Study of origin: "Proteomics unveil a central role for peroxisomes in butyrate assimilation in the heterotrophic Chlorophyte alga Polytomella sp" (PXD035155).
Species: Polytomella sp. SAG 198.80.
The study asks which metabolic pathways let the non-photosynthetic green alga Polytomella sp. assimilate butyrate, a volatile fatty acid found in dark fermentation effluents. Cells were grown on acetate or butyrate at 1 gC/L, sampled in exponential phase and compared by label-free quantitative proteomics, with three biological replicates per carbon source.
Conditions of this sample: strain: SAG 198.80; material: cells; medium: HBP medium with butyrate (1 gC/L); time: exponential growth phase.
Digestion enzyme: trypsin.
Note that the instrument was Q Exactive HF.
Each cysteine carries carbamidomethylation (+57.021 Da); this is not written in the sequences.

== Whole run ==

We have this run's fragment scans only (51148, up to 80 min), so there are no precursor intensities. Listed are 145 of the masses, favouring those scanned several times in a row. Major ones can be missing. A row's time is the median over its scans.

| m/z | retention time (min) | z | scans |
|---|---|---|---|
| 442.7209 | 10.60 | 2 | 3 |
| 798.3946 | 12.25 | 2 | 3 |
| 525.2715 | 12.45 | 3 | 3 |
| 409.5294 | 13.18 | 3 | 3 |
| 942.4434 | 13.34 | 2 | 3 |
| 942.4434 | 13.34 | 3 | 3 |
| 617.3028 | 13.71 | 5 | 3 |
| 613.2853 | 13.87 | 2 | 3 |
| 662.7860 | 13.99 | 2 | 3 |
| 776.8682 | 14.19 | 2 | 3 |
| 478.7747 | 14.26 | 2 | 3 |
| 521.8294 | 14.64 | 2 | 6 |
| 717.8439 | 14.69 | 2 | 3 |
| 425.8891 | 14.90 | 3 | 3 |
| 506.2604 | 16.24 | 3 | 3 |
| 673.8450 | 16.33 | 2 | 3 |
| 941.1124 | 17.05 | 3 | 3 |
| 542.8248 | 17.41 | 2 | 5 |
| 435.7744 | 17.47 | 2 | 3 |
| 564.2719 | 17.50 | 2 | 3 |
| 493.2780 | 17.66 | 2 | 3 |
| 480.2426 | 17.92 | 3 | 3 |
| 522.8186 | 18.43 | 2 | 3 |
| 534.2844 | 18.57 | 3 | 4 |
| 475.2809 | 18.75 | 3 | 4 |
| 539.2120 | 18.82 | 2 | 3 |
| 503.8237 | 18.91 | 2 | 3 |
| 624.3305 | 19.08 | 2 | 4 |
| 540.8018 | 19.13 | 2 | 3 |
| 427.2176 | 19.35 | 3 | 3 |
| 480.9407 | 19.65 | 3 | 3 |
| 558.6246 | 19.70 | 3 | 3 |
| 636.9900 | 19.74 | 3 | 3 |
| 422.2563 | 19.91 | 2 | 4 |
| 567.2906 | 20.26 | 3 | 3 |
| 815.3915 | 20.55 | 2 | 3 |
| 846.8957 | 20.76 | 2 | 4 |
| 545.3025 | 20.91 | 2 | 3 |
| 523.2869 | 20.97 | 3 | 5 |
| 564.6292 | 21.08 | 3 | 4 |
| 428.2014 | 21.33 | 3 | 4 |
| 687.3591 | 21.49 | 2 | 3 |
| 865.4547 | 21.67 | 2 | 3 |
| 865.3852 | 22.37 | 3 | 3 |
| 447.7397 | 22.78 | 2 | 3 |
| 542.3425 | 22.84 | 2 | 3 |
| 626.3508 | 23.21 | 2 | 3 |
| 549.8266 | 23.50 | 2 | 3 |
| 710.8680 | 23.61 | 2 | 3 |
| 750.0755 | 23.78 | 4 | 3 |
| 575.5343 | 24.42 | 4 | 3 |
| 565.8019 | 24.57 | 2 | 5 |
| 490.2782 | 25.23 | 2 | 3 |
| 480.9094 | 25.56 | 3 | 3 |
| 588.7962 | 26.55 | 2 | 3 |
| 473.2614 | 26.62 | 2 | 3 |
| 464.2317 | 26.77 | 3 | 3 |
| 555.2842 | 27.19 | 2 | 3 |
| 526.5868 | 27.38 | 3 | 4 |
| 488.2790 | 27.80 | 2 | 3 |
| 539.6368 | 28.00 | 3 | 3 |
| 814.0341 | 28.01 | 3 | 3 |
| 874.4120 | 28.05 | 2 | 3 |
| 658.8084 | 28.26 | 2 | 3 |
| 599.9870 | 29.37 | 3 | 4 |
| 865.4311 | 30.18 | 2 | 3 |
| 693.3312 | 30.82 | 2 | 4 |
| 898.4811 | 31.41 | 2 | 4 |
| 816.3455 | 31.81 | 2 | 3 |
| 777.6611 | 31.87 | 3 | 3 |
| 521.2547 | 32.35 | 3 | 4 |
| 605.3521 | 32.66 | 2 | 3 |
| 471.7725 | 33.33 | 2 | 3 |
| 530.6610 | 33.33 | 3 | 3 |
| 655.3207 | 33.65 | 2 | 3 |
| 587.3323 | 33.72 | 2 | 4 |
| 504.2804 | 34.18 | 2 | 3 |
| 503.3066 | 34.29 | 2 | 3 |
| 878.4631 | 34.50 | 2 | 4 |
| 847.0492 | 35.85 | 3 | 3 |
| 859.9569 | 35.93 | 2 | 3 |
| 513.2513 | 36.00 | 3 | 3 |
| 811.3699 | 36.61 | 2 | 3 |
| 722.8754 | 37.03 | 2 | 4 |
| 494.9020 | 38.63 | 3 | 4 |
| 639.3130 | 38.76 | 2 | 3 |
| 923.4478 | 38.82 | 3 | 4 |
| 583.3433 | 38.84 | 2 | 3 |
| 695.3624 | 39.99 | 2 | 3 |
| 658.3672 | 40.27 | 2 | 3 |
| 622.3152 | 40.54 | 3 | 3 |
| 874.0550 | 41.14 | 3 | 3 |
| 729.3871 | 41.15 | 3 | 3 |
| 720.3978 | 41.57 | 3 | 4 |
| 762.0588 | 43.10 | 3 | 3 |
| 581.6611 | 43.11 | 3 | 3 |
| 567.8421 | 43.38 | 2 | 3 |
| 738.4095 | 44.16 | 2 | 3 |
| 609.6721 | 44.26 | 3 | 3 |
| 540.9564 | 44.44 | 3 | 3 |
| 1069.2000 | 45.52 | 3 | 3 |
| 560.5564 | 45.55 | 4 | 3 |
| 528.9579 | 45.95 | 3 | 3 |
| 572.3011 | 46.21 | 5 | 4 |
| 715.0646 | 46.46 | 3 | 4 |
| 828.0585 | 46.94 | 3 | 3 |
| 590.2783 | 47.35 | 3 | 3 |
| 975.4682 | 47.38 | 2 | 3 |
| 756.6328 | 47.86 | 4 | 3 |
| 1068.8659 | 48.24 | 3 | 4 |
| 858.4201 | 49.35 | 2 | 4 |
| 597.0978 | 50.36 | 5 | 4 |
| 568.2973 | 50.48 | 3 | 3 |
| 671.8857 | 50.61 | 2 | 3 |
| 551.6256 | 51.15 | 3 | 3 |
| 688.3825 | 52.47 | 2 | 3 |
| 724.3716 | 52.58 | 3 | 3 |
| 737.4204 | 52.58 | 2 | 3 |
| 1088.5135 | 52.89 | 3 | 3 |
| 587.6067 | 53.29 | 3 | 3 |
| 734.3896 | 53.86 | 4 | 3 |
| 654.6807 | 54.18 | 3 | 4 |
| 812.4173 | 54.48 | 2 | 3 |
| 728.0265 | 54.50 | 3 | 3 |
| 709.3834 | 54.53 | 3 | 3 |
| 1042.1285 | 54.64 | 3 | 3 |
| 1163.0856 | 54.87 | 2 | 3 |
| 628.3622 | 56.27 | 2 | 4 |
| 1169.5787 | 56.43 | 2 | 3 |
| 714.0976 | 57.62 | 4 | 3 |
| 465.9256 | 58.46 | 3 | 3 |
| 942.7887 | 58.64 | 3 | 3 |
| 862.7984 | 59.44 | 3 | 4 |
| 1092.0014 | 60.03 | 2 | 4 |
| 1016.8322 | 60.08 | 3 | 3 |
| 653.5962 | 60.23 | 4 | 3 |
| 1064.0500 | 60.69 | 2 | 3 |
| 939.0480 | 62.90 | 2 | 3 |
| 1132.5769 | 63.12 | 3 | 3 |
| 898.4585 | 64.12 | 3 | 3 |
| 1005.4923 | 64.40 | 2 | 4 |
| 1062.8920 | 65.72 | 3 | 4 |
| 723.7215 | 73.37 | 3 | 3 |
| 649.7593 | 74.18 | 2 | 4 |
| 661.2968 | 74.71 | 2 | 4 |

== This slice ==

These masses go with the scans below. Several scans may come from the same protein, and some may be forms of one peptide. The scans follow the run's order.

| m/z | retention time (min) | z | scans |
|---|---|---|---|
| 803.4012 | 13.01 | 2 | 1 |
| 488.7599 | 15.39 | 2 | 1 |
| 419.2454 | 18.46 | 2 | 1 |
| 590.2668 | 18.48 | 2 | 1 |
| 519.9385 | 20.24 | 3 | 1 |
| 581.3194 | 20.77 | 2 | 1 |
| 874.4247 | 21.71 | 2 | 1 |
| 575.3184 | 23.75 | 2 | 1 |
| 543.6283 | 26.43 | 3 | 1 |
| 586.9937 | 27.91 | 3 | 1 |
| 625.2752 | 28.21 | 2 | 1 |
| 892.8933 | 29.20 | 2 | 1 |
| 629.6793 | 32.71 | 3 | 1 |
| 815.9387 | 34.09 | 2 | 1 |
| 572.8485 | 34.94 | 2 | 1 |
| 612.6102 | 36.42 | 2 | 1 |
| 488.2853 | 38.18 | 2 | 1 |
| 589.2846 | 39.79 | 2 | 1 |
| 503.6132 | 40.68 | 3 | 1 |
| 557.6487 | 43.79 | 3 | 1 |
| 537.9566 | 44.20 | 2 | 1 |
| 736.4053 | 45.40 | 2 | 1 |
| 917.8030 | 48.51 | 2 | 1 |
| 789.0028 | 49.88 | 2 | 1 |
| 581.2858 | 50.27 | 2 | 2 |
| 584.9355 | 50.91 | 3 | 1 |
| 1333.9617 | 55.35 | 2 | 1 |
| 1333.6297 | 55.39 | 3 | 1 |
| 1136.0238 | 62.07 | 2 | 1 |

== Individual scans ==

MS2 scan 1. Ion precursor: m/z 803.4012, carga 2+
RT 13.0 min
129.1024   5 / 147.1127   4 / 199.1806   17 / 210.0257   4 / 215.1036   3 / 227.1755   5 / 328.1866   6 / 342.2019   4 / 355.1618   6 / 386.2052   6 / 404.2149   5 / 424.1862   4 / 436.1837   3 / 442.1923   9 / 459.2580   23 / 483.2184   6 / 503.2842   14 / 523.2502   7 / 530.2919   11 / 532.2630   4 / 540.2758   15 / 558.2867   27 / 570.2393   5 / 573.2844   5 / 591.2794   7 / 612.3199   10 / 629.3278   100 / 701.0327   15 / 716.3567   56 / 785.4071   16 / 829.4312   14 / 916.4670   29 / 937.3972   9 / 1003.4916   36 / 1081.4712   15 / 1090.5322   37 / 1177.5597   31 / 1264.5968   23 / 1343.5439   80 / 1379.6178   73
Sequence: LIDSSSSSLSPQEQK (firm, 99%)
Source protein: SET domain-containing protein (PPAR00522_LOCUS16340, A0A7S0YJP3, Polytomella parva)
Peak labels:
  129.1024 y1-H2O+
  147.1127 y1+
  199.1806 a2+
  227.1755 b2+
  342.2019 b3+
  355.1618 internal PQE
  386.2052 y3-H2O+
  404.2149 y3+
  442.1923 internal SPQE
  483.2184 internal PQEQ
  532.2630 y4+
  629.3278 y5+
  716.3567 y6+
  829.4312 y7+
  916.4670 y8+
  1003.4916 y9+
  1090.5322 y10+
  1177.5597 y11+
  1264.5968 y12+
  1379.6178 y13+

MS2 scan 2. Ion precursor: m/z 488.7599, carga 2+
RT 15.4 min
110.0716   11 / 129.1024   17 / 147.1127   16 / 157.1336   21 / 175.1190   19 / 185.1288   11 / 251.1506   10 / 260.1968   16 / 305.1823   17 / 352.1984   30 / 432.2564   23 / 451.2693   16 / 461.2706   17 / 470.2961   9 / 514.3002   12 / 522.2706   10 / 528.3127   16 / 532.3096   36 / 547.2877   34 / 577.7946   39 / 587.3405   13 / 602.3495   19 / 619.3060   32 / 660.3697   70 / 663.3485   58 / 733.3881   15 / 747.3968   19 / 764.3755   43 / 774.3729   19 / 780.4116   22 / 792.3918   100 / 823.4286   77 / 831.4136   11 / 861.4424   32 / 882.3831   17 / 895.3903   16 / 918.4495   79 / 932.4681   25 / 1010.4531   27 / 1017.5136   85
Sequence: ALEMAGVSAK (firm, 99%)
Source protein: beta-ketoacyl-[acyl-carrier-protein] synthase III (PPAR00522_LOCUS7390, A0A7S0USX3, Polytomella parva)
Peak labels:
  129.1024 y1-H2O+
  147.1127 y1+
  157.1336 a2+
  185.1288 b2+
  305.1823 y3+
  461.2706 y5+
  514.3002 y6-H2O+
  532.3096 y6+
  663.3485 y7+
  792.3918 y8+

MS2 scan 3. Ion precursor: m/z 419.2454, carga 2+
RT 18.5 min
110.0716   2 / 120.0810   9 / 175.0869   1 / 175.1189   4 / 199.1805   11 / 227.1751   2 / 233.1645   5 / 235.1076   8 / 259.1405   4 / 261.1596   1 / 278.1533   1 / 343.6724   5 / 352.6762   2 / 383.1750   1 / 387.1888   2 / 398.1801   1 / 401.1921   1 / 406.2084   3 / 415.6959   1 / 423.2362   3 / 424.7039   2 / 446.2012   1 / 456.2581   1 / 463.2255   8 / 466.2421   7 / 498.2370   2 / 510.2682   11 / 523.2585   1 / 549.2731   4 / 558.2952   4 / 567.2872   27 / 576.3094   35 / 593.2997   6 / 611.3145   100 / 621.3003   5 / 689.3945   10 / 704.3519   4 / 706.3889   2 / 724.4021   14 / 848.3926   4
Sequence: LITSFTR (firm, 99%)
Source protein: Carboxypeptidase (PPAR00522_LOCUS15731, A0A6U0XED1, Polytomella parva)
Peak labels:
  120.0810 imm. F
  175.1189 y1+
  199.1805 a2+
  227.1751 b2+
  235.1076 internal SF
  259.1405 y2-NH3+
  406.2084 y3-NH3+
  423.2362 y3+
  510.2682 y4+
  593.2997 y5-H2O+
  611.3145 y5+
  706.3889 y6-H2O+
  724.4021 y6+

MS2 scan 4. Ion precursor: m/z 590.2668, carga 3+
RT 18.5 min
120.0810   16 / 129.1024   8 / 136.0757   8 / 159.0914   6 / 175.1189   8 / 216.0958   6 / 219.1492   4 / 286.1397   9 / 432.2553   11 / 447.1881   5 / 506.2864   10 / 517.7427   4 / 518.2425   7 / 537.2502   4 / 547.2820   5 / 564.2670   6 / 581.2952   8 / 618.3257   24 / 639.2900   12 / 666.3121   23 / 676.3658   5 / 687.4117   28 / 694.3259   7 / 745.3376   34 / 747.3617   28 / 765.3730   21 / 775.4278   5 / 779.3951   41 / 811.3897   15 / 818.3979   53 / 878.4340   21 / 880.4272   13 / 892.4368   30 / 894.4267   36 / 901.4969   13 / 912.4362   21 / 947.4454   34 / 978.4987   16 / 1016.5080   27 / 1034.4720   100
Sequence: TNEFGWSEAEADKER (firm, 99%)
Source protein: Cleft lip and palate associated transmembrane protein (PPAR00522_LOCUS17944, A0A7S0YSI7, Polytomella parva)
Peak labels:
  120.0810 imm. F
  159.0914 imm. W
  175.1189 y1+
  216.0958 b2+
  432.2553 y3+
  517.7427 y9++
  547.2820 y4+
  639.2900 y11++
  747.3617 y6+
  818.3979 y7+
  947.4454 y8+
  1034.4720 y9+

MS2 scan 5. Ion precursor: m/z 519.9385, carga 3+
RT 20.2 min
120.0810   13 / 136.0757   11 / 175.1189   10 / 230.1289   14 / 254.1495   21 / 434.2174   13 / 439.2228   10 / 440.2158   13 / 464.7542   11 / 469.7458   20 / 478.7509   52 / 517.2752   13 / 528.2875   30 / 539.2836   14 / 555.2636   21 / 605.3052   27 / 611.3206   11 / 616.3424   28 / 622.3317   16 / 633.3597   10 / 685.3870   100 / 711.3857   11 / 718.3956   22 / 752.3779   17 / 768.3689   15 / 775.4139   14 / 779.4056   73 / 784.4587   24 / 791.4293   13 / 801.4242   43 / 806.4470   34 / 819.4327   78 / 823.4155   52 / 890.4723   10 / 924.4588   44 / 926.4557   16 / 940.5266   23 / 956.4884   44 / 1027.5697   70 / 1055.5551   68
Sequence: RLDGYLTHVPSQTA (good, 90%)
Source protein: CTP synthase (PPAR00522_LOCUS21650, A0A7S0VQB1, Polytomella parva)
Peak labels:
  136.0757 imm. Y
  469.7458 b8-H2O++
  478.7509 b8++
  528.2875 b9++
  605.3052 b5+
  611.3206 b11-H2O++
  718.3956 b6+
  779.4056 precursor++
  801.4242 b7-H2O+
  819.4327 b7+
  956.4884 b8+
  1027.5697 a9+
  1055.5551 b9+

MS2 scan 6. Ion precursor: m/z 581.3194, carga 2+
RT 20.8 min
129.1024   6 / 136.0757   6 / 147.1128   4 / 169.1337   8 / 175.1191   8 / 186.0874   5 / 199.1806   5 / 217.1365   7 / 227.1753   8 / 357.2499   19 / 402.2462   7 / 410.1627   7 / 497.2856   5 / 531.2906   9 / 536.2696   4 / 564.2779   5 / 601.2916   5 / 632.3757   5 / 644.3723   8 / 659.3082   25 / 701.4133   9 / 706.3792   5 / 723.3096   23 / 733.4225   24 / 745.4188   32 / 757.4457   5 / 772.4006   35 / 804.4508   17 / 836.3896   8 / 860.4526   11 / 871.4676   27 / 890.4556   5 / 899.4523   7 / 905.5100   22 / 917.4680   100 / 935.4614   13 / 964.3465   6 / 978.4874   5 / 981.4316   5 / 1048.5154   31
Sequence: ILVIGADAM(+15.99)SR (good, 90%)
Source protein: beta-ketoacyl-[acyl-carrier-protein] synthase III (PPAR00522_LOCUS7390, A0A7S0USX3, Polytomella parva)
Peak labels:
  175.1191 y1+
  199.1806 a2+
  227.1753 b2+
  659.3082 y7-CH4SO+
  723.3096 y7+
  836.3896 y8+
  871.4676 y9-CH4SO+
  935.4614 y9+

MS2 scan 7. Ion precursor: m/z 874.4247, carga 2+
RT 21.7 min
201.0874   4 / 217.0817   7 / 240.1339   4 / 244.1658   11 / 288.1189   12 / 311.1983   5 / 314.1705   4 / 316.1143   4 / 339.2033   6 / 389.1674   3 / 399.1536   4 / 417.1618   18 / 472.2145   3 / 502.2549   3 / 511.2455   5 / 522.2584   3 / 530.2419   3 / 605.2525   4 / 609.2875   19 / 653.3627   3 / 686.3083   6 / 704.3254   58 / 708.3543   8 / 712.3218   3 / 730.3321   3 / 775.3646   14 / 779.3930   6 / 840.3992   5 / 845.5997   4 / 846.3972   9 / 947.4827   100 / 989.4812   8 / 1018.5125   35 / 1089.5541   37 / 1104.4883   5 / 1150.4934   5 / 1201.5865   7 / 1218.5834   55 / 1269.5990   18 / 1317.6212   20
Sequence: TDAEIEAAPAAVSYDPK (firm, 99%)
Source protein: Cleft lip and palate associated transmembrane protein (PPAR00522_LOCUS17944, A0A7S0YSI7, Polytomella parva)
Peak labels:
  201.0874 internal AE
  217.0817 b2+
  240.1339 internal AAP
  244.1658 y2+
  288.1189 b3+
  314.1705 internal AEI
  316.1143 internal DAE
  339.2033 internal PAAV
  389.1674 a4+
  399.1536 b4-H2O+
  417.1618 b4+
  522.2584 y4+
  530.2419 b5+
  609.2875 y5+
  708.3543 y6+
  712.3218 b7-H2O+
  730.3321 b7+
  779.3930 y7+
  947.4827 y9+
  1018.5125 y10+
  1089.5541 y11+
  1201.5865 y12-NH3+

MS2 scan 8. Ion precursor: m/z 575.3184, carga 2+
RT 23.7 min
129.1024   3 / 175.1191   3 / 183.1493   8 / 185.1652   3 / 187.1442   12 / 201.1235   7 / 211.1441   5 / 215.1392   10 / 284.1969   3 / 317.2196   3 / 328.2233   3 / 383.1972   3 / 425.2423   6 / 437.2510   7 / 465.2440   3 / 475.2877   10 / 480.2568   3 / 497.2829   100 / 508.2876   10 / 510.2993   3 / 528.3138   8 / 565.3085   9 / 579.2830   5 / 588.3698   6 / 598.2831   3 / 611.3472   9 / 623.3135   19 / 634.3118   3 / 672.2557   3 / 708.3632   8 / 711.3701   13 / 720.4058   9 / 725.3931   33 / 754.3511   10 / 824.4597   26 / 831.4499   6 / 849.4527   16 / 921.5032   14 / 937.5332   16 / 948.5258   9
Sequence: DIPIVDPPQR (firm, 99%)
Source protein: Carboxypeptidase (PPAR00522_LOCUS15731, A0A6U0XED1, Polytomella parva)
Peak labels:
  175.1191 y1+
  201.1235 a2+
  383.1972 y3-NH3+
  480.2568 y4-NH3+
  497.2829 y4+
  711.3701 y6+
  824.4597 y7+
  921.5032 y8+

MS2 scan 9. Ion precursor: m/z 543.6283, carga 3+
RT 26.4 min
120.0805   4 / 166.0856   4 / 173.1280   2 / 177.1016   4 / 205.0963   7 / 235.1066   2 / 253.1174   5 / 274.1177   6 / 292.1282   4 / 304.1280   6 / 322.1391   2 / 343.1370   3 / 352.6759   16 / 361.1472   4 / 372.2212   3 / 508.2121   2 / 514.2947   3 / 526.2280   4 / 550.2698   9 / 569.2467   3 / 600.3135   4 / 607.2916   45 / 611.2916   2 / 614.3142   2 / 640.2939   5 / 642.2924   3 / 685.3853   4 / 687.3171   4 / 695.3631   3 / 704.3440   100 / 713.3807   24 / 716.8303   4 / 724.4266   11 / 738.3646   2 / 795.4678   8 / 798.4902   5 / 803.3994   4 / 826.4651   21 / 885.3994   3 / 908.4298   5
Sequence: VKEADGILVPGGFGNR (good, 90%)
Source protein: CTP synthase (PPAR00522_LOCUS21650, A0A7S0VQB1, Polytomella parva)
Peak labels:
  120.0805 imm. F
  177.1016 internal GF-CO
  205.0963 internal GF
  352.6759 y7++
  550.2698 y5+
  607.2916 y6+
  685.3853 a7+
  687.3171 y7-NH3+
  695.3631 b7-H2O+
  704.3440 y7+
  713.3807 b7+
  826.4651 b8+

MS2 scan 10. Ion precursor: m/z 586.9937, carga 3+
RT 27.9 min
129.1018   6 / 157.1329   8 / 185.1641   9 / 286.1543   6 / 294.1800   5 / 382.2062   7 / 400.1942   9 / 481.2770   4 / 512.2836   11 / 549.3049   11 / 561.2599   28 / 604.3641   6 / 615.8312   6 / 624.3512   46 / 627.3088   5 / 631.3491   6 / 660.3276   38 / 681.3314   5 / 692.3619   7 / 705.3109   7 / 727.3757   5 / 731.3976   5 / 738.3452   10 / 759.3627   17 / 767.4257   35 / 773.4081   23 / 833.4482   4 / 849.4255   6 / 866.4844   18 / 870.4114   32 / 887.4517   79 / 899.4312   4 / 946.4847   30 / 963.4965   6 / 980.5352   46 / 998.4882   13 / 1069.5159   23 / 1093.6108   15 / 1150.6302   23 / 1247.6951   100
Sequence: VLNANPGINVYDITKK (good, 90%)
Source protein: Carboxypeptidase (PPAR00522_LOCUS15731, A0A6U0XED1, Polytomella parva)
Peak labels:
  129.1018 y1-H2O+
  185.1641 a2+
  382.2062 internal NPGI
  481.2770 internal PGINV
  512.2836 b5+
  604.3641 y5+
  615.8312 y11-NH3++
  624.3512 y11++
  767.4257 y6+
  866.4844 y7+
  980.5352 y8+
  1093.6108 y9+
  1150.6302 y10+
  1247.6951 y11+

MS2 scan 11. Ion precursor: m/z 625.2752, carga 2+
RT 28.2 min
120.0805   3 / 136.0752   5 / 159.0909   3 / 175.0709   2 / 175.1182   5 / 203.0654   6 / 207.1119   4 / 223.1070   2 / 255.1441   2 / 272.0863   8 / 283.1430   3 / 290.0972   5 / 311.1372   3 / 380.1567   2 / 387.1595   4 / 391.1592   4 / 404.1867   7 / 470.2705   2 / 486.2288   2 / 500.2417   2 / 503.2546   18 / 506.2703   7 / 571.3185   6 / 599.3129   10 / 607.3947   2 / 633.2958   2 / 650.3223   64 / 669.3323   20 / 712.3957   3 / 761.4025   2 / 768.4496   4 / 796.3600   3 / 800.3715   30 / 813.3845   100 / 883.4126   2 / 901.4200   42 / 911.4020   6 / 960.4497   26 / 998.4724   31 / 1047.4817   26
Sequence: SDSFYFVNDR (firm, 99%)
Source protein: GMP phosphodiesterase delta subunit domain-containing protein (PPAR00522_LOCUS244, A0A7S0UIK8, Polytomella parva)
Peak labels:
  120.0805 imm. F
  136.0752 imm. Y
  175.0709 a2+
  175.1182 y1+
  203.0654 b2+
  272.0863 b3-H2O+
  283.1430 internal FY-CO
  290.0972 b3+
  311.1372 internal FY
  387.1595 y3-NH3+
  404.1867 y3+
  486.2288 y4-NH3+
  503.2546 y4+
  633.2958 y5-NH3+
  650.3223 y5+
  796.3600 y6-NH3+
  813.3845 y6+
  960.4497 y7+
  1047.4817 y8+

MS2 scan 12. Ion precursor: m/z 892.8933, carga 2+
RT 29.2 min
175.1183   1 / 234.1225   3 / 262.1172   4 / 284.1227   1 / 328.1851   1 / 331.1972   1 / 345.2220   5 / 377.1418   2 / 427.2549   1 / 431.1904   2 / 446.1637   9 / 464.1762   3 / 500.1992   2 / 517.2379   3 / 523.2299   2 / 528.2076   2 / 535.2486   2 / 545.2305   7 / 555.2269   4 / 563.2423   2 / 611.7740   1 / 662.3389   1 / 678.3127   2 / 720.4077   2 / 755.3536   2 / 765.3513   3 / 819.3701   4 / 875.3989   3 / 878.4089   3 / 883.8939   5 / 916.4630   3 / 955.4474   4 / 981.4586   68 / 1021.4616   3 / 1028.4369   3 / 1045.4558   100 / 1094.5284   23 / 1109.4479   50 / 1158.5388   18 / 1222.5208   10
Sequence: NFDSVIPEM(+15.99)M(+15.99)EDGIR (firm, 99%)
Source protein: Carboxypeptidase (PPAR00522_LOCUS15731, A0A6U0XED1, Polytomella parva)
Peak labels:
  175.1183 y1+
  234.1225 a2+
  262.1172 b2+
  345.2220 y3+
  377.1418 b3+
  446.1637 b4-H2O+
  464.1762 b4+
  523.2299 y9-CH4SO++
  535.2486 a5+
  545.2305 b5-H2O+
  555.2269 y9++
  563.2423 b5+
  611.7740 y10++
  755.3536 b7-H2O+
  883.8939 precursor-H2O++
  1045.4558 y9-CH4SO+
  1109.4479 y9+
  1158.5388 y10-CH4SO+
  1222.5208 y10+

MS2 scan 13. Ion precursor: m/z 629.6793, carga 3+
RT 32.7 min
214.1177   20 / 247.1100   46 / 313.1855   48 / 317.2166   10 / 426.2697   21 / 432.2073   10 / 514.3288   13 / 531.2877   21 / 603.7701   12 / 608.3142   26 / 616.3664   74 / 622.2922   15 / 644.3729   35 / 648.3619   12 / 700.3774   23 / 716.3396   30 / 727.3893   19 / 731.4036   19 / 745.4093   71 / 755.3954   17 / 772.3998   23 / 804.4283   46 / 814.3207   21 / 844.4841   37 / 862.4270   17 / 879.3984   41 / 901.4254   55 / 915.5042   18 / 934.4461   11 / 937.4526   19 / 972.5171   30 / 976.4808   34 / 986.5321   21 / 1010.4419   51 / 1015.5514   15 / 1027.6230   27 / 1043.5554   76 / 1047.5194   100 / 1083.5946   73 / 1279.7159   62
Sequence: SANVVHPVPAAVEGLEGLK (good, 90%)
Source protein: RCC1-like domain-containing protein (PPAR00522_LOCUS16651, A0A7S0VH72, Polytomella parva)
Peak labels:
  214.1177 internal NV
  313.1855 internal NVV
  317.2166 y3+
  608.3142 b6+
  616.3664 y6+
  700.3774 y14-NH3++
  727.3893 y7-H2O+
  745.4093 y7+
  804.4283 b8+
  844.4841 y8+
  915.5042 y9+
  972.5171 b10+
  986.5321 y10+
  1043.5554 b11+
  1083.5946 y11+
  1279.7159 y13+

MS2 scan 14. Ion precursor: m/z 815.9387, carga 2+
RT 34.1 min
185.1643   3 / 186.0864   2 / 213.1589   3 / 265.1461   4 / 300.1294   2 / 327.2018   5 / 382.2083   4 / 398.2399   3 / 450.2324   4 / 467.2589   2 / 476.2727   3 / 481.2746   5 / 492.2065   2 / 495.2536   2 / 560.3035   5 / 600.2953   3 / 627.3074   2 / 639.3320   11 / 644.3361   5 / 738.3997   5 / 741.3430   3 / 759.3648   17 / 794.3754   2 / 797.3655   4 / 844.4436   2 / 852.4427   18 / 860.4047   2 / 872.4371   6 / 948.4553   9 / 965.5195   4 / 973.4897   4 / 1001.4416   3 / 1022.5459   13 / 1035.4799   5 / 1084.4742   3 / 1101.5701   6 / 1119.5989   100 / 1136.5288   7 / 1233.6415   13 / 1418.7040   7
Against scan 10, this peptide measures about 128.10 Da lighter. Moved by the same mass: scan 10's y5+ to 476.2727 (y4+ here), y6+ to 639.3320 (y5+ here), y7+ to 738.3997 (y6+ here), y8+ to 852.4427 (y7+ here), y9+ to 965.5195 (y8+ here).
Sequence: VLNANPGINVYDITK (firm, 99%)
Source protein: Carboxypeptidase (PPAR00522_LOCUS15731, A0A6U0XED1, Polytomella parva)
Peak labels:
  185.1643 a2+
  186.0864 internal NA
  213.1589 b2+
  300.1294 internal NAN
  327.2018 b3+
  382.2083 internal NPGI
  398.2399 b4+
  476.2727 y4+
  481.2746 internal PGINV
  492.2065 internal NVYD
  495.2536 b5-NH3+
  560.3035 y10++
  639.3320 y5+
  644.3361 y12-NH3++
  738.3997 y6+
  852.4427 y7+
  965.5195 y8+
  1022.5459 y9+
  1119.5989 y10+
  1233.6415 y11+

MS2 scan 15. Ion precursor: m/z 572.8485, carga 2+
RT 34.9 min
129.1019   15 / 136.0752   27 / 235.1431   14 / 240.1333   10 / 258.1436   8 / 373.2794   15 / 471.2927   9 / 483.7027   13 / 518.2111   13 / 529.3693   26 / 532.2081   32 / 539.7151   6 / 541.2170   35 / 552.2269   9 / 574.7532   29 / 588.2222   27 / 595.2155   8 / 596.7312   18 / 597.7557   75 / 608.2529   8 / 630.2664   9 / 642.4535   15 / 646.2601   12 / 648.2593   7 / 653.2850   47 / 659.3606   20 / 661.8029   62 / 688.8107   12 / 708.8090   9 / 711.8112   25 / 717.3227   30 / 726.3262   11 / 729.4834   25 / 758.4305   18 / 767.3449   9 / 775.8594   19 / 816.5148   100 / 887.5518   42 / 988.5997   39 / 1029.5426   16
Sequence: GVTASSIGVLLK (firm, 99%)
Source protein: CTP synthase (PPAR00522_LOCUS21650, A0A7S0VQB1, Polytomella parva)
Peak labels:
  129.1019 a2+
  240.1333 b3-H2O+
  258.1436 b3+
  373.2794 y3+
  529.3693 y5+
  642.4535 y6+
  729.4834 y7+
  816.5148 y8+
  887.5518 y9+
  988.5997 y10+

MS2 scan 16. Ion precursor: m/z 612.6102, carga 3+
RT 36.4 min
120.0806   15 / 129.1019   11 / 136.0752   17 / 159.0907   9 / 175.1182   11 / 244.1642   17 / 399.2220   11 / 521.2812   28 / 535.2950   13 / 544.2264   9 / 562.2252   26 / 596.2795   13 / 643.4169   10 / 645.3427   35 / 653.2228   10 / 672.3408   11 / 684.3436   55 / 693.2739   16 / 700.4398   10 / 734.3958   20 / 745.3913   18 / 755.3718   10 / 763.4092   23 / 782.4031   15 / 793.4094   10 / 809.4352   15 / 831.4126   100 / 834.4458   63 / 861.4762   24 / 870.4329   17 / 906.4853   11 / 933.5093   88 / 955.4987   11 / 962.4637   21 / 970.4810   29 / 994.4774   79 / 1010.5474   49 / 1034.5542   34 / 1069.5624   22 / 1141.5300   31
Sequence: THDAHMFYFYFQAR as its M+2 isotope (good, 90%)
Source protein: Carboxypeptidase (PPAR00522_LOCUS15731, A0A6U0XED1, Polytomella parva)
Peak labels:
  120.0806 imm. F
  136.0752 imm. Y
  175.1182 y1+
  521.2812 y4+
  544.2264 b5-H2O+
  684.3436 y5+
  693.2739 b6+
  831.4126 y6+
  994.4774 y7+

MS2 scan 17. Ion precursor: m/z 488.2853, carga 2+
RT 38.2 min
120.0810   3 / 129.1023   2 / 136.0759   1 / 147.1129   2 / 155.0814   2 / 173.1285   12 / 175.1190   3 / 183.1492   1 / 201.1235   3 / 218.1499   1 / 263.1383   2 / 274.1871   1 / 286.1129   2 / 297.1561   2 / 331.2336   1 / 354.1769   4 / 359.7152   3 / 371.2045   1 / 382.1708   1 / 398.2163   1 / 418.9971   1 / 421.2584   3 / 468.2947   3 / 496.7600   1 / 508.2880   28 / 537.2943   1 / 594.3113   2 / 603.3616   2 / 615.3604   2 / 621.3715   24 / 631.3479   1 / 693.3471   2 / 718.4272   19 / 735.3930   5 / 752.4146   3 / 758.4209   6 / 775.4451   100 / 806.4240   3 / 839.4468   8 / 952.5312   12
Sequence: SLGPLSFVR (firm, 99%)
Source protein: Carboxypeptidase (PPAR00522_LOCUS15731, A0A6U0XED1, Polytomella parva)
Peak labels:
  120.0810 imm. F
  155.0814 internal GP
  173.1285 a2+
  175.1190 y1+
  201.1235 b2+
  274.1871 y2+
  359.7152 y6++
  421.2584 y3+
  508.2880 y4+
  603.3616 y5-H2O+
  621.3715 y5+
  718.4272 y6+
  758.4209 y7-NH3+
  775.4451 y7+

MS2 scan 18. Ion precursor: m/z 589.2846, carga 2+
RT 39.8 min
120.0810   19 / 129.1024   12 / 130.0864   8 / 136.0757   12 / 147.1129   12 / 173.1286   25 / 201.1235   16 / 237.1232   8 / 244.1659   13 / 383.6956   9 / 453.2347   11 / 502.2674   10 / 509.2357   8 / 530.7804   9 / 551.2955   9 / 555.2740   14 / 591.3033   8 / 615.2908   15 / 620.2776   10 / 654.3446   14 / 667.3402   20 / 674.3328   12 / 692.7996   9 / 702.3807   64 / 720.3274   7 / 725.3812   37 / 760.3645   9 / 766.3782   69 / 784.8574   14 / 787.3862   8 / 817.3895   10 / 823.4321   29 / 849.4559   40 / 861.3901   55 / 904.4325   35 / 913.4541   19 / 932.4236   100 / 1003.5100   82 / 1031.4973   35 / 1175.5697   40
Sequence: YTFPM(+15.99)DFLK (firm, 98%)
Source protein: GMP phosphodiesterase delta subunit domain-containing protein (PPAR00522_LOCUS244, A0A7S0UIK8, Polytomella parva)
Peak labels:
  120.0810 imm. F
  129.1024 y1-H2O+
  130.0864 y1-NH3+
  136.0757 imm. Y
  147.1129 y1+
  237.1232 a2+
  383.6956 y6++
  509.2357 b4+
  702.3807 y6-CH4SO+
  766.3782 y6+
  849.4559 y7-CH4SO+
  913.4541 y7+

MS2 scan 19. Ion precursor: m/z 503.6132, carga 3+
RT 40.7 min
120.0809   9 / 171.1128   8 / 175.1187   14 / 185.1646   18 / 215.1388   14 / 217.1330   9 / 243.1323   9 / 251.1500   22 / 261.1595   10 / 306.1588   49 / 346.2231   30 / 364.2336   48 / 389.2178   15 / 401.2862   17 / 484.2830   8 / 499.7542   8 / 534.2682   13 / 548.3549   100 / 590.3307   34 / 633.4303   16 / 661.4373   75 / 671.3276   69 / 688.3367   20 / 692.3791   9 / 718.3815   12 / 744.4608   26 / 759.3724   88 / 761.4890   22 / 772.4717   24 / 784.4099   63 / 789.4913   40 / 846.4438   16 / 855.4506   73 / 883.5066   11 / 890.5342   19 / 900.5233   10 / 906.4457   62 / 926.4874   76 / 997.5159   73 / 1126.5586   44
Sequence: VLGLEAAALHIDMR (firm, 99%)
Source protein: CTP synthase (PPAR00522_LOCUS21650, A0A7S0VQB1, Polytomella parva)
Peak labels:
  175.1187 y1+
  185.1646 a2+
  306.1588 y2+
  534.2682 y4+
  671.3276 y5+
  784.4099 y6+
  855.4506 y7+
  926.4874 y8+
  997.5159 y9+
  1126.5586 y10+
Likely co-fragmented peptide: HLLPEQQLFILR/3 at m/z 502.96, with b2+ 251.1500, b3+ 364.2336, y3+ 401.2862, y4+ 548.3549, b5+ 590.3307, y5+ 661.4373, b6+ 718.3815, y6+ 789.4913, b7+ 846.4438

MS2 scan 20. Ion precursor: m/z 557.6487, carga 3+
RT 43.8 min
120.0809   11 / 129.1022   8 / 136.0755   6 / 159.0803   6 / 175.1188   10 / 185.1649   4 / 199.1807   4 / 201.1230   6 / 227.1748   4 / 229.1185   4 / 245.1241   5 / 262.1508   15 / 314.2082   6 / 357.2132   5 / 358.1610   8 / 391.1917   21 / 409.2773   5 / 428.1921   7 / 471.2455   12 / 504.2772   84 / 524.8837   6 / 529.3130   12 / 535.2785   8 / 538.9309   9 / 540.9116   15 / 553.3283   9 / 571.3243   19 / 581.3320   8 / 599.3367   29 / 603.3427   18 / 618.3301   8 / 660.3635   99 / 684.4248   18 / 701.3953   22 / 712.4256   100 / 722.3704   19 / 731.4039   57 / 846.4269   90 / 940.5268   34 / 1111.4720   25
Sequence: KLDLELIDAGVLESR (firm, 99%)
Source protein: CTP synthase (PPAR00522_LOCUS21650, A0A7S0VQB1, Polytomella parva)
Peak labels:
  175.1188 y1+
  199.1807 internal LI-CO
  201.1230 internal LD-CO
  227.1748 internal LI
  229.1185 internal LD
  245.1241 y2-NH3+
  262.1508 y2+
  357.2132 b3+
  358.1610 internal DLE
  391.1917 y3+
  471.2455 internal LDLE
  504.2772 y4+
  581.3320 b5-H2O+
  599.3367 b5+
  603.3427 y5+
  660.3635 y6+
  684.4248 a6+
  712.4256 b6+
  731.4039 y7+
  846.4269 y8+
  940.5268 b8+

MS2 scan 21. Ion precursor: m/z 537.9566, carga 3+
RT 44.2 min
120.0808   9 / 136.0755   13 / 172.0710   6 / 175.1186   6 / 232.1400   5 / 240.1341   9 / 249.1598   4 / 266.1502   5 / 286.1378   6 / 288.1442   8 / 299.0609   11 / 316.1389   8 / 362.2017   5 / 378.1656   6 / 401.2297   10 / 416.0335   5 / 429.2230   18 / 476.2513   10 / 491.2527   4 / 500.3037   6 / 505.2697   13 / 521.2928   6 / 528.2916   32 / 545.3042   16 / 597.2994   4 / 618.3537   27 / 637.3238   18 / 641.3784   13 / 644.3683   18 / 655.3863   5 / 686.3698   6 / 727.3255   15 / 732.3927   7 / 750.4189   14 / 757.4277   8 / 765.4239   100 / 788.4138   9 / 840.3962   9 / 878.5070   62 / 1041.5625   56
Sequence: GNLADVYLFISDRK as its M+1 isotope (good, 90%)
Source protein: Cleft lip and palate associated transmembrane protein (PPAR00522_LOCUS17944, A0A7S0YSI7, Polytomella parva)
Peak labels:
  120.0808 imm. F
  136.0755 imm. Y
  172.0710 b2+
  286.1378 internal ADV
  378.1656 internal DVY
  505.2697 y4+
  521.2928 y8++
  618.3537 y5+
  765.4239 y6+
  878.5070 y7+
  1041.5625 y8+

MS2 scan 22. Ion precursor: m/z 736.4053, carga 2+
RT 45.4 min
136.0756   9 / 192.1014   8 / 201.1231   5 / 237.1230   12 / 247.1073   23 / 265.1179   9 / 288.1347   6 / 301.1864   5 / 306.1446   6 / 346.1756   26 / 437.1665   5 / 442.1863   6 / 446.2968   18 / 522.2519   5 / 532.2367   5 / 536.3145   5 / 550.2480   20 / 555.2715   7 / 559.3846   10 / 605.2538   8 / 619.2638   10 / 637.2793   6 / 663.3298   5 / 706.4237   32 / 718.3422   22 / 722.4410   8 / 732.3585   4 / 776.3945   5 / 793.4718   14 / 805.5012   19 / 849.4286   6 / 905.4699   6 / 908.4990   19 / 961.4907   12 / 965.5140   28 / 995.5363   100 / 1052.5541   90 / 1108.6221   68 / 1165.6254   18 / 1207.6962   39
Sequence: YTVLSDAYLSVIK (firm, 99%)
Source protein: CTP synthase (PPAR00522_LOCUS21650, A0A7S0VQB1, Polytomella parva)
Peak labels:
  136.0756 imm. Y
  201.1231 internal TV
  237.1230 a2+
  247.1073 b2-H2O+
  265.1179 b2+
  346.1756 b3-H2O+
  437.1665 internal SDAY
  446.2968 y4+
  559.3846 y5+
  722.4410 y6+
  732.3585 b7-H2O+
  793.4718 y7+
  908.4990 y8+
  995.5363 y9+
  1108.6221 y10+
  1207.6962 y11+

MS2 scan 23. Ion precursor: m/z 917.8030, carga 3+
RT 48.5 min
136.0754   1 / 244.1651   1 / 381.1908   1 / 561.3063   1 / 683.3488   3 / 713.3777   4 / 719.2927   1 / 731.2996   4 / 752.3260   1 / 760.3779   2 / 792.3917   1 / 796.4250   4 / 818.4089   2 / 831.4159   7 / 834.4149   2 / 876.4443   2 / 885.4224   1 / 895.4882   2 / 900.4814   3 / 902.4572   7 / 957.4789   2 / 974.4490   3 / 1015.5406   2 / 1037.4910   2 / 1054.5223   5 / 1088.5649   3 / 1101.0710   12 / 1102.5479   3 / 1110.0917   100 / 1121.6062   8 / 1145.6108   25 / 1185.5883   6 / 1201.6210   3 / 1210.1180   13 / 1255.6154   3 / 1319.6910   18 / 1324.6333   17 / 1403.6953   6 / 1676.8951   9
Sequence: ETTEAPTTSRPFIPTPEVLFYPTR as its M+1 isotope (good, 90%)
Source protein: RCC1-like domain-containing protein (PPAR00522_LOCUS16651, A0A7S0VH72, Polytomella parva)
Peak labels:
  136.0754 imm. Y
  561.3063 y9++
  683.3488 y5+
  796.4250 y6+
  895.4882 y7+
  1101.0710 y19-H2O++
  1110.0917 y19++
  1121.6062 y9+
  1145.6108 y20++
  1201.6210 y21-NH3++
  1210.1180 y21++
  1319.6910 y11+
  1676.8951 y14+

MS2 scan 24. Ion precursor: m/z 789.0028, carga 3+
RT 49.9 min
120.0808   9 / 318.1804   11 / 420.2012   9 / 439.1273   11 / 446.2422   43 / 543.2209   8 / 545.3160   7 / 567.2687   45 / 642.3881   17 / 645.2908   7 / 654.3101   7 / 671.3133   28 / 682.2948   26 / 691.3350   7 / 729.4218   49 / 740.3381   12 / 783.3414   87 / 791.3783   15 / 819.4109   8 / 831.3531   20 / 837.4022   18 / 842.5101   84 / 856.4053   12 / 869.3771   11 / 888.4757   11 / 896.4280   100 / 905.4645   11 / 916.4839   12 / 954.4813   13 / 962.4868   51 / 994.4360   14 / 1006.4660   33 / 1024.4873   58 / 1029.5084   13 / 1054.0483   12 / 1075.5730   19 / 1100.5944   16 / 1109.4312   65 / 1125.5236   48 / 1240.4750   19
Sequence: KCDGPLCYDMTQLTDFMNR (firm, 99%)
Source protein: Carboxypeptidase (PPAR00522_LOCUS15731, A0A6U0XED1, Polytomella parva)
Peak labels:
  120.0808 imm. F
  420.2012 y3+
  439.1273 internal CYD
  567.2687 y4+
  671.3133 b6+
  682.2948 y5+
  783.3414 y6+
  831.3531 b7+
  896.4280 y7+
  1006.4660 y8-H2O+
  1024.4873 y8+
  1109.4312 b9+
  1125.5236 y9+
  1240.4750 b10+

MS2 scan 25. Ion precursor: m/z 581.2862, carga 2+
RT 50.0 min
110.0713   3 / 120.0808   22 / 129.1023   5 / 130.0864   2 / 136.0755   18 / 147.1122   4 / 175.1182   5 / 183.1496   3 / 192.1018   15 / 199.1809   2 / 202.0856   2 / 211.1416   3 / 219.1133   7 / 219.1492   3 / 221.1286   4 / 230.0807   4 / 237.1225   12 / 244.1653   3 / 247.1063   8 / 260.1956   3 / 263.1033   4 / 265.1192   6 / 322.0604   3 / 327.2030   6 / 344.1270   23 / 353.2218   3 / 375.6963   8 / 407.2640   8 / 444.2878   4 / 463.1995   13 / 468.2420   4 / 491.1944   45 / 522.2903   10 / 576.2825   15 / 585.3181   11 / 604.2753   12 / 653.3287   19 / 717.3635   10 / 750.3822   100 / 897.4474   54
Relative to scan 18, this peptide measures about 16.00 Da lighter. The peaks in common include scan 18's y1+. Moved by the same mass, divided by the ion's charge: scan 18's y6+ to 750.3822, y6++ to 375.6963, y7+ to 897.4474.
Sequence: YTFPMDFLK (firm, 99%)
Source protein: GMP phosphodiesterase delta subunit domain-containing protein (PPAR00522_LOCUS244, A0A7S0UIK8, Polytomella parva)
Peak labels:
  120.0808 imm. F
  129.1023 y1-H2O+
  130.0864 y1-NH3+
  136.0755 imm. Y
  147.1122 y1+
  237.1225 a2+
  247.1063 b2-H2O+
  260.1956 y2+
  263.1033 internal DF
  265.1192 b2+
  344.1270 internal PMD
  375.6963 y6++
  407.2640 y3+
  491.1944 internal FPMD
  522.2903 y4+
  604.2753 internal PMDFL
  653.3287 y5+
  750.3822 y6+
  897.4474 y7+

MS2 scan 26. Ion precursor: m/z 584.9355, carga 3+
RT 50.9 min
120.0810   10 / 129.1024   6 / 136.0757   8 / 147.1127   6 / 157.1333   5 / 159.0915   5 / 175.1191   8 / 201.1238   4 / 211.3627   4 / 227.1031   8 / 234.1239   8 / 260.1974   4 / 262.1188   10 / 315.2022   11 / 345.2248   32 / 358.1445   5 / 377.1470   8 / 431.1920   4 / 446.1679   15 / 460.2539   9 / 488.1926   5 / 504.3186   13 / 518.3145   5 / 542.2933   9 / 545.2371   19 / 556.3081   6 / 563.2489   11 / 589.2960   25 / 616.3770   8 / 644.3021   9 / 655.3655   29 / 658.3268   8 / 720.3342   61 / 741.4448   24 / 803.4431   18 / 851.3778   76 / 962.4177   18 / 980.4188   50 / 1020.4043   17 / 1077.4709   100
Against scan 12, the neutral mass is about 31.99 Da lighter. Recurring here: scan 12's b2+, b3+, b5+, y1+ and y3+. Moved by the same mass: scan 12's y9+ to 1077.4709.
Sequence: NFDSVIPEMMEDGIR (firm, 99%)
Source protein: Carboxypeptidase (PPAR00522_LOCUS15731, A0A6U0XED1, Polytomella parva)
Peak labels:
  120.0810 imm. F
  175.1191 y1+
  227.1031 internal PE
  234.1239 a2+
  262.1188 b2+
  345.2248 y3+
  358.1445 internal PEM
  377.1470 b3+
  446.1679 b4-H2O+
  460.2539 y4+
  545.2371 b5-H2O+
  563.2489 b5+
  589.2960 y5+
  658.3268 b6-H2O+
  720.3342 y6+
  851.3778 y7+
  962.4177 y8-H2O+
  980.4188 y8+
  1077.4709 y9+

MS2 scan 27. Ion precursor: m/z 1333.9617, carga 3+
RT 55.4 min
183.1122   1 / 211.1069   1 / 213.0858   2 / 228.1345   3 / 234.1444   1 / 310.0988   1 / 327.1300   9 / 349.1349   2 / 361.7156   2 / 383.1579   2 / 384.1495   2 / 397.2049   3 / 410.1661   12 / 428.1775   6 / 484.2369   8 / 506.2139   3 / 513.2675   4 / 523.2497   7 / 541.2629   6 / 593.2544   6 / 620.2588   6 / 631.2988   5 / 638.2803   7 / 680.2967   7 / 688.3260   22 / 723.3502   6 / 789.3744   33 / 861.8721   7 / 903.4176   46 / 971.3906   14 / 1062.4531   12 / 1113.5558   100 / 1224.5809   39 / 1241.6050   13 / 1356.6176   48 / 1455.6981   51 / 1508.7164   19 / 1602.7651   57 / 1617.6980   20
Sequence: LNPDNTISETEFGWDVDHNVIFVDQPINTGFSYSK as its M+1 isotope (tentative, 55%); or LNPDNTISETEFGWDVDHN(+0.98)VIFVDQPINTGFSYSK (speculative, 20%); or LNPDN(+0.98)TISETEFGWDVDHNVIFVDQPINTGFSYSK (speculative, 10%)
Source protein: Carboxypeptidase (PPAR00522_LOCUS15731, A0A6U0XED1, Polytomella parva)
Peak labels (best match):
  211.1069 b2-NH3+
  213.0858 internal PD
  228.1345 b2+
  234.1444 y2+
  327.1300 internal NPD
  397.2049 y3+
  428.1775 internal PDNT
  484.2369 y4+
  631.2988 y5+
  638.2803 b6-NH3+
  688.3260 y6+
  789.3744 y7+
  903.4176 y8+
  1113.5558 y10+
  1224.5809 y11-NH3+
  1241.6050 y11+
  1356.6176 y12+
  1455.6981 y13+
  1602.7651 y14+

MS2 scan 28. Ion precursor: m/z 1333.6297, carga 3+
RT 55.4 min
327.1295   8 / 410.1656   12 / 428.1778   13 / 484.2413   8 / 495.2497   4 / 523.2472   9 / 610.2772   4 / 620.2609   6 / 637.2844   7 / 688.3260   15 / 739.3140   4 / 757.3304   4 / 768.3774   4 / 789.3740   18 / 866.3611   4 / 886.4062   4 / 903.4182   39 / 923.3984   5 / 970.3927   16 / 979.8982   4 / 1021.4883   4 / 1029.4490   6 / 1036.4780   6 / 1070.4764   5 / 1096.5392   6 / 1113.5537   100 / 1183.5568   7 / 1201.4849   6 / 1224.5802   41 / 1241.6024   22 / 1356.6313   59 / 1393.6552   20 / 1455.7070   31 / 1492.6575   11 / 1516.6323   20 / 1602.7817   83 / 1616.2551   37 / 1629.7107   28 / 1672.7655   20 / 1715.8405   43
Sequence: LNPDNTISETEFGWDVDHNVIFVDQPINTGFSYSK (good, 90%)
Source protein: Carboxypeptidase (PPAR00522_LOCUS15731, A0A6U0XED1, Polytomella parva)
Peak labels:
  327.1295 internal NPD
  428.1778 internal PDNT
  484.2413 y4+
  637.2844 b6-H2O+
  688.3260 y6+
  768.3774 b7+
  789.3740 y7+
  886.4062 y8-NH3+
  903.4182 y8+
  1096.5392 y10-NH3+
  1113.5537 y10+
  1224.5802 y11-NH3+
  1241.6024 y11+
  1356.6313 y12+
  1455.7070 y13+
  1602.7817 y14+
  1616.2551 y28++
  1672.7655 y29++
  1715.8405 y15+

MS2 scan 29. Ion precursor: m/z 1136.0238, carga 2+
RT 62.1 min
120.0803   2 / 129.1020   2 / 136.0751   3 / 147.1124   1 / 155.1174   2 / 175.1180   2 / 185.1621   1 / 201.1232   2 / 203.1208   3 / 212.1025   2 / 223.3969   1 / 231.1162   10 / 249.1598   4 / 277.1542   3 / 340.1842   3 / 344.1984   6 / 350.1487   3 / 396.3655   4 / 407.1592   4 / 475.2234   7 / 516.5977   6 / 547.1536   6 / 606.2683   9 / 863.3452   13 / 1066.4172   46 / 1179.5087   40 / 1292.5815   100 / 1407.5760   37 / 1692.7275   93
Sequence: VMIYAGDLDLICNWMGNER as its M+1 isotope (firm, 99%)
Source protein: Carboxypeptidase (PPAR00522_LOCUS15731, A0A6U0XED1, Polytomella parva)
Peak labels:
  136.0751 imm. Y
  175.1180 y1+
  203.1208 a2+
  231.1162 b2+
  249.1598 internal IY-CO
  277.1542 internal IY
  344.1984 b3+
  475.2234 y4+
  606.2683 y5+
  1066.4172 y8+
  1179.5087 y9+
  1292.5815 y10+
  1692.7275 y14+

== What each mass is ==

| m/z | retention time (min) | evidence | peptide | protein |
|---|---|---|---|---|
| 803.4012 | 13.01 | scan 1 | LIDSSSSSLSPQEQK | SET domain-containing protein (A0A7S0YJP3) |
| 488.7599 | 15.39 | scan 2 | ALEMAGVSAK | beta-ketoacyl-[acyl-carrier-protein] synthase III (A0A7S0USX3) |
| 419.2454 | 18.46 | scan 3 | LITSFTR | Carboxypeptidase (A0A6U0XED1) |
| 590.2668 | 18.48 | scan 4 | TNEFGWSEAEADKER | Cleft lip and palate associated transmembrane protein (A0A7S0YSI7) |
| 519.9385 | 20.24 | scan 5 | RLDGYLTHVPSQTA | CTP synthase (A0A7S0VQB1) |
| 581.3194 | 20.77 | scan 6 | ILVIGADAM(+15.99)SR | beta-ketoacyl-[acyl-carrier-protein] synthase III (A0A7S0USX3) |
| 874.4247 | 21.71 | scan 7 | TDAEIEAAPAAVSYDPK | Cleft lip and palate associated transmembrane protein (A0A7S0YSI7) |
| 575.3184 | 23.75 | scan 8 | DIPIVDPPQR | Carboxypeptidase (A0A6U0XED1) |
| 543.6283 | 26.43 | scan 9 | VKEADGILVPGGFGNR | CTP synthase (A0A7S0VQB1) |
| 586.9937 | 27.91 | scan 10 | VLNANPGINVYDITKK | Carboxypeptidase (A0A6U0XED1) |
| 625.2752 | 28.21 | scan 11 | SDSFYFVNDR | GMP phosphodiesterase delta subunit domain-containing protein (A0A7S0UIK8) |
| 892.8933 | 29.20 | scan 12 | NFDSVIPEM(+15.99)M(+15.99)EDGIR | Carboxypeptidase (A0A6U0XED1) |
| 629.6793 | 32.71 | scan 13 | SANVVHPVPAAVEGLEGLK | RCC1-like domain-containing protein (A0A7S0VH72) |
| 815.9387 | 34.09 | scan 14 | VLNANPGINVYDITK | Carboxypeptidase (A0A6U0XED1) |
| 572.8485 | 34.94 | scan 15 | GVTASSIGVLLK | CTP synthase (A0A7S0VQB1) |
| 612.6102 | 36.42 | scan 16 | THDAHMFYFYFQAR as its M+2 isotope | Carboxypeptidase (A0A6U0XED1) |
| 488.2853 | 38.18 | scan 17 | SLGPLSFVR | Carboxypeptidase (A0A6U0XED1) |
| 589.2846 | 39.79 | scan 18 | YTFPM(+15.99)DFLK | GMP phosphodiesterase delta subunit domain-containing protein (A0A7S0UIK8) |
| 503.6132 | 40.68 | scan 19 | VLGLEAAALHIDMR | CTP synthase (A0A7S0VQB1) |
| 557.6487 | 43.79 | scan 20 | KLDLELIDAGVLESR | CTP synthase (A0A7S0VQB1) |
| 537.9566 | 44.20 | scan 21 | GNLADVYLFISDRK as its M+1 isotope | Cleft lip and palate associated transmembrane protein (A0A7S0YSI7) |
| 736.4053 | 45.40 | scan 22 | YTVLSDAYLSVIK | CTP synthase (A0A7S0VQB1) |
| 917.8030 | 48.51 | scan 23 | ETTEAPTTSRPFIPTPEVLFYPTR as its M+1 isotope | RCC1-like domain-containing protein (A0A7S0VH72) |
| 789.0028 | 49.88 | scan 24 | KCDGPLCYDMTQLTDFMNR | Carboxypeptidase (A0A6U0XED1) |
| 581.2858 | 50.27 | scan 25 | YTFPMDFLK | GMP phosphodiesterase delta subunit domain-containing protein (A0A7S0UIK8) |
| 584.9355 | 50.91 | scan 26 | NFDSVIPEMMEDGIR | Carboxypeptidase (A0A6U0XED1) |
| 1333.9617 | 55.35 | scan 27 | LNPDNTISETEFGWDVDHNVIFVDQPINTGFSYSK as its M+1 isotope (uncertain) | Carboxypeptidase (A0A6U0XED1) |
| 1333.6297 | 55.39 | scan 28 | LNPDNTISETEFGWDVDHNVIFVDQPINTGFSYSK | Carboxypeptidase (A0A6U0XED1) |
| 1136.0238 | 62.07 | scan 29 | VMIYAGDLDLICNWMGNER as its M+1 isotope | Carboxypeptidase (A0A6U0XED1) |

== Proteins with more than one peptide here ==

- Scans 2 and 6: 2 peptides of beta-ketoacyl-[acyl-carrier-protein] synthase III (PPAR00522_LOCUS7390, A0A7S0USX3, Polytomella parva). These scans cover residues 114-123 and 185-195 of its 402 residues.
- Scans 3, 8, 10, 12, 14, 16, 17, 24, 26, 27, 28 and 29: 10 peptides of Carboxypeptidase (PPAR00522_LOCUS15731, A0A6U0XED1, Polytomella parva). These scans cover residues 44-53, 63-76, 109-143, 285-318, 349-382, 421-429 and 448-454 of its 534 residues.
- Scans 4, 7 and 21: 3 peptides of Cleft lip and palate associated transmembrane protein (PPAR00522_LOCUS17944, A0A7S0YSI7, Polytomella parva). These scans cover residues 80-93, 189-205 and 559-573 of its 620 residues.
- Scans 5, 9, 15, 19, 20 and 22: 6 peptides of CTP synthase (PPAR00522_LOCUS21650, A0A7S0VQB1, Polytomella parva). These scans cover residues 17-28, 269-282, 307-319, 331-345, 359-374 and 552-565 of its 565 residues.
- Scans 11, 18 and 25: 2 peptides of GMP phosphodiesterase delta subunit domain-containing protein (PPAR00522_LOCUS244, A0A7S0UIK8, Polytomella parva). These scans cover residues 80-88 and 165-174 of its 186 residues.
- Scans 13 and 23: 2 peptides of RCC1-like domain-containing protein (PPAR00522_LOCUS16651, A0A7S0VH72, Polytomella parva). These scans cover residues 46-69 and 175-193 of its 306 residues.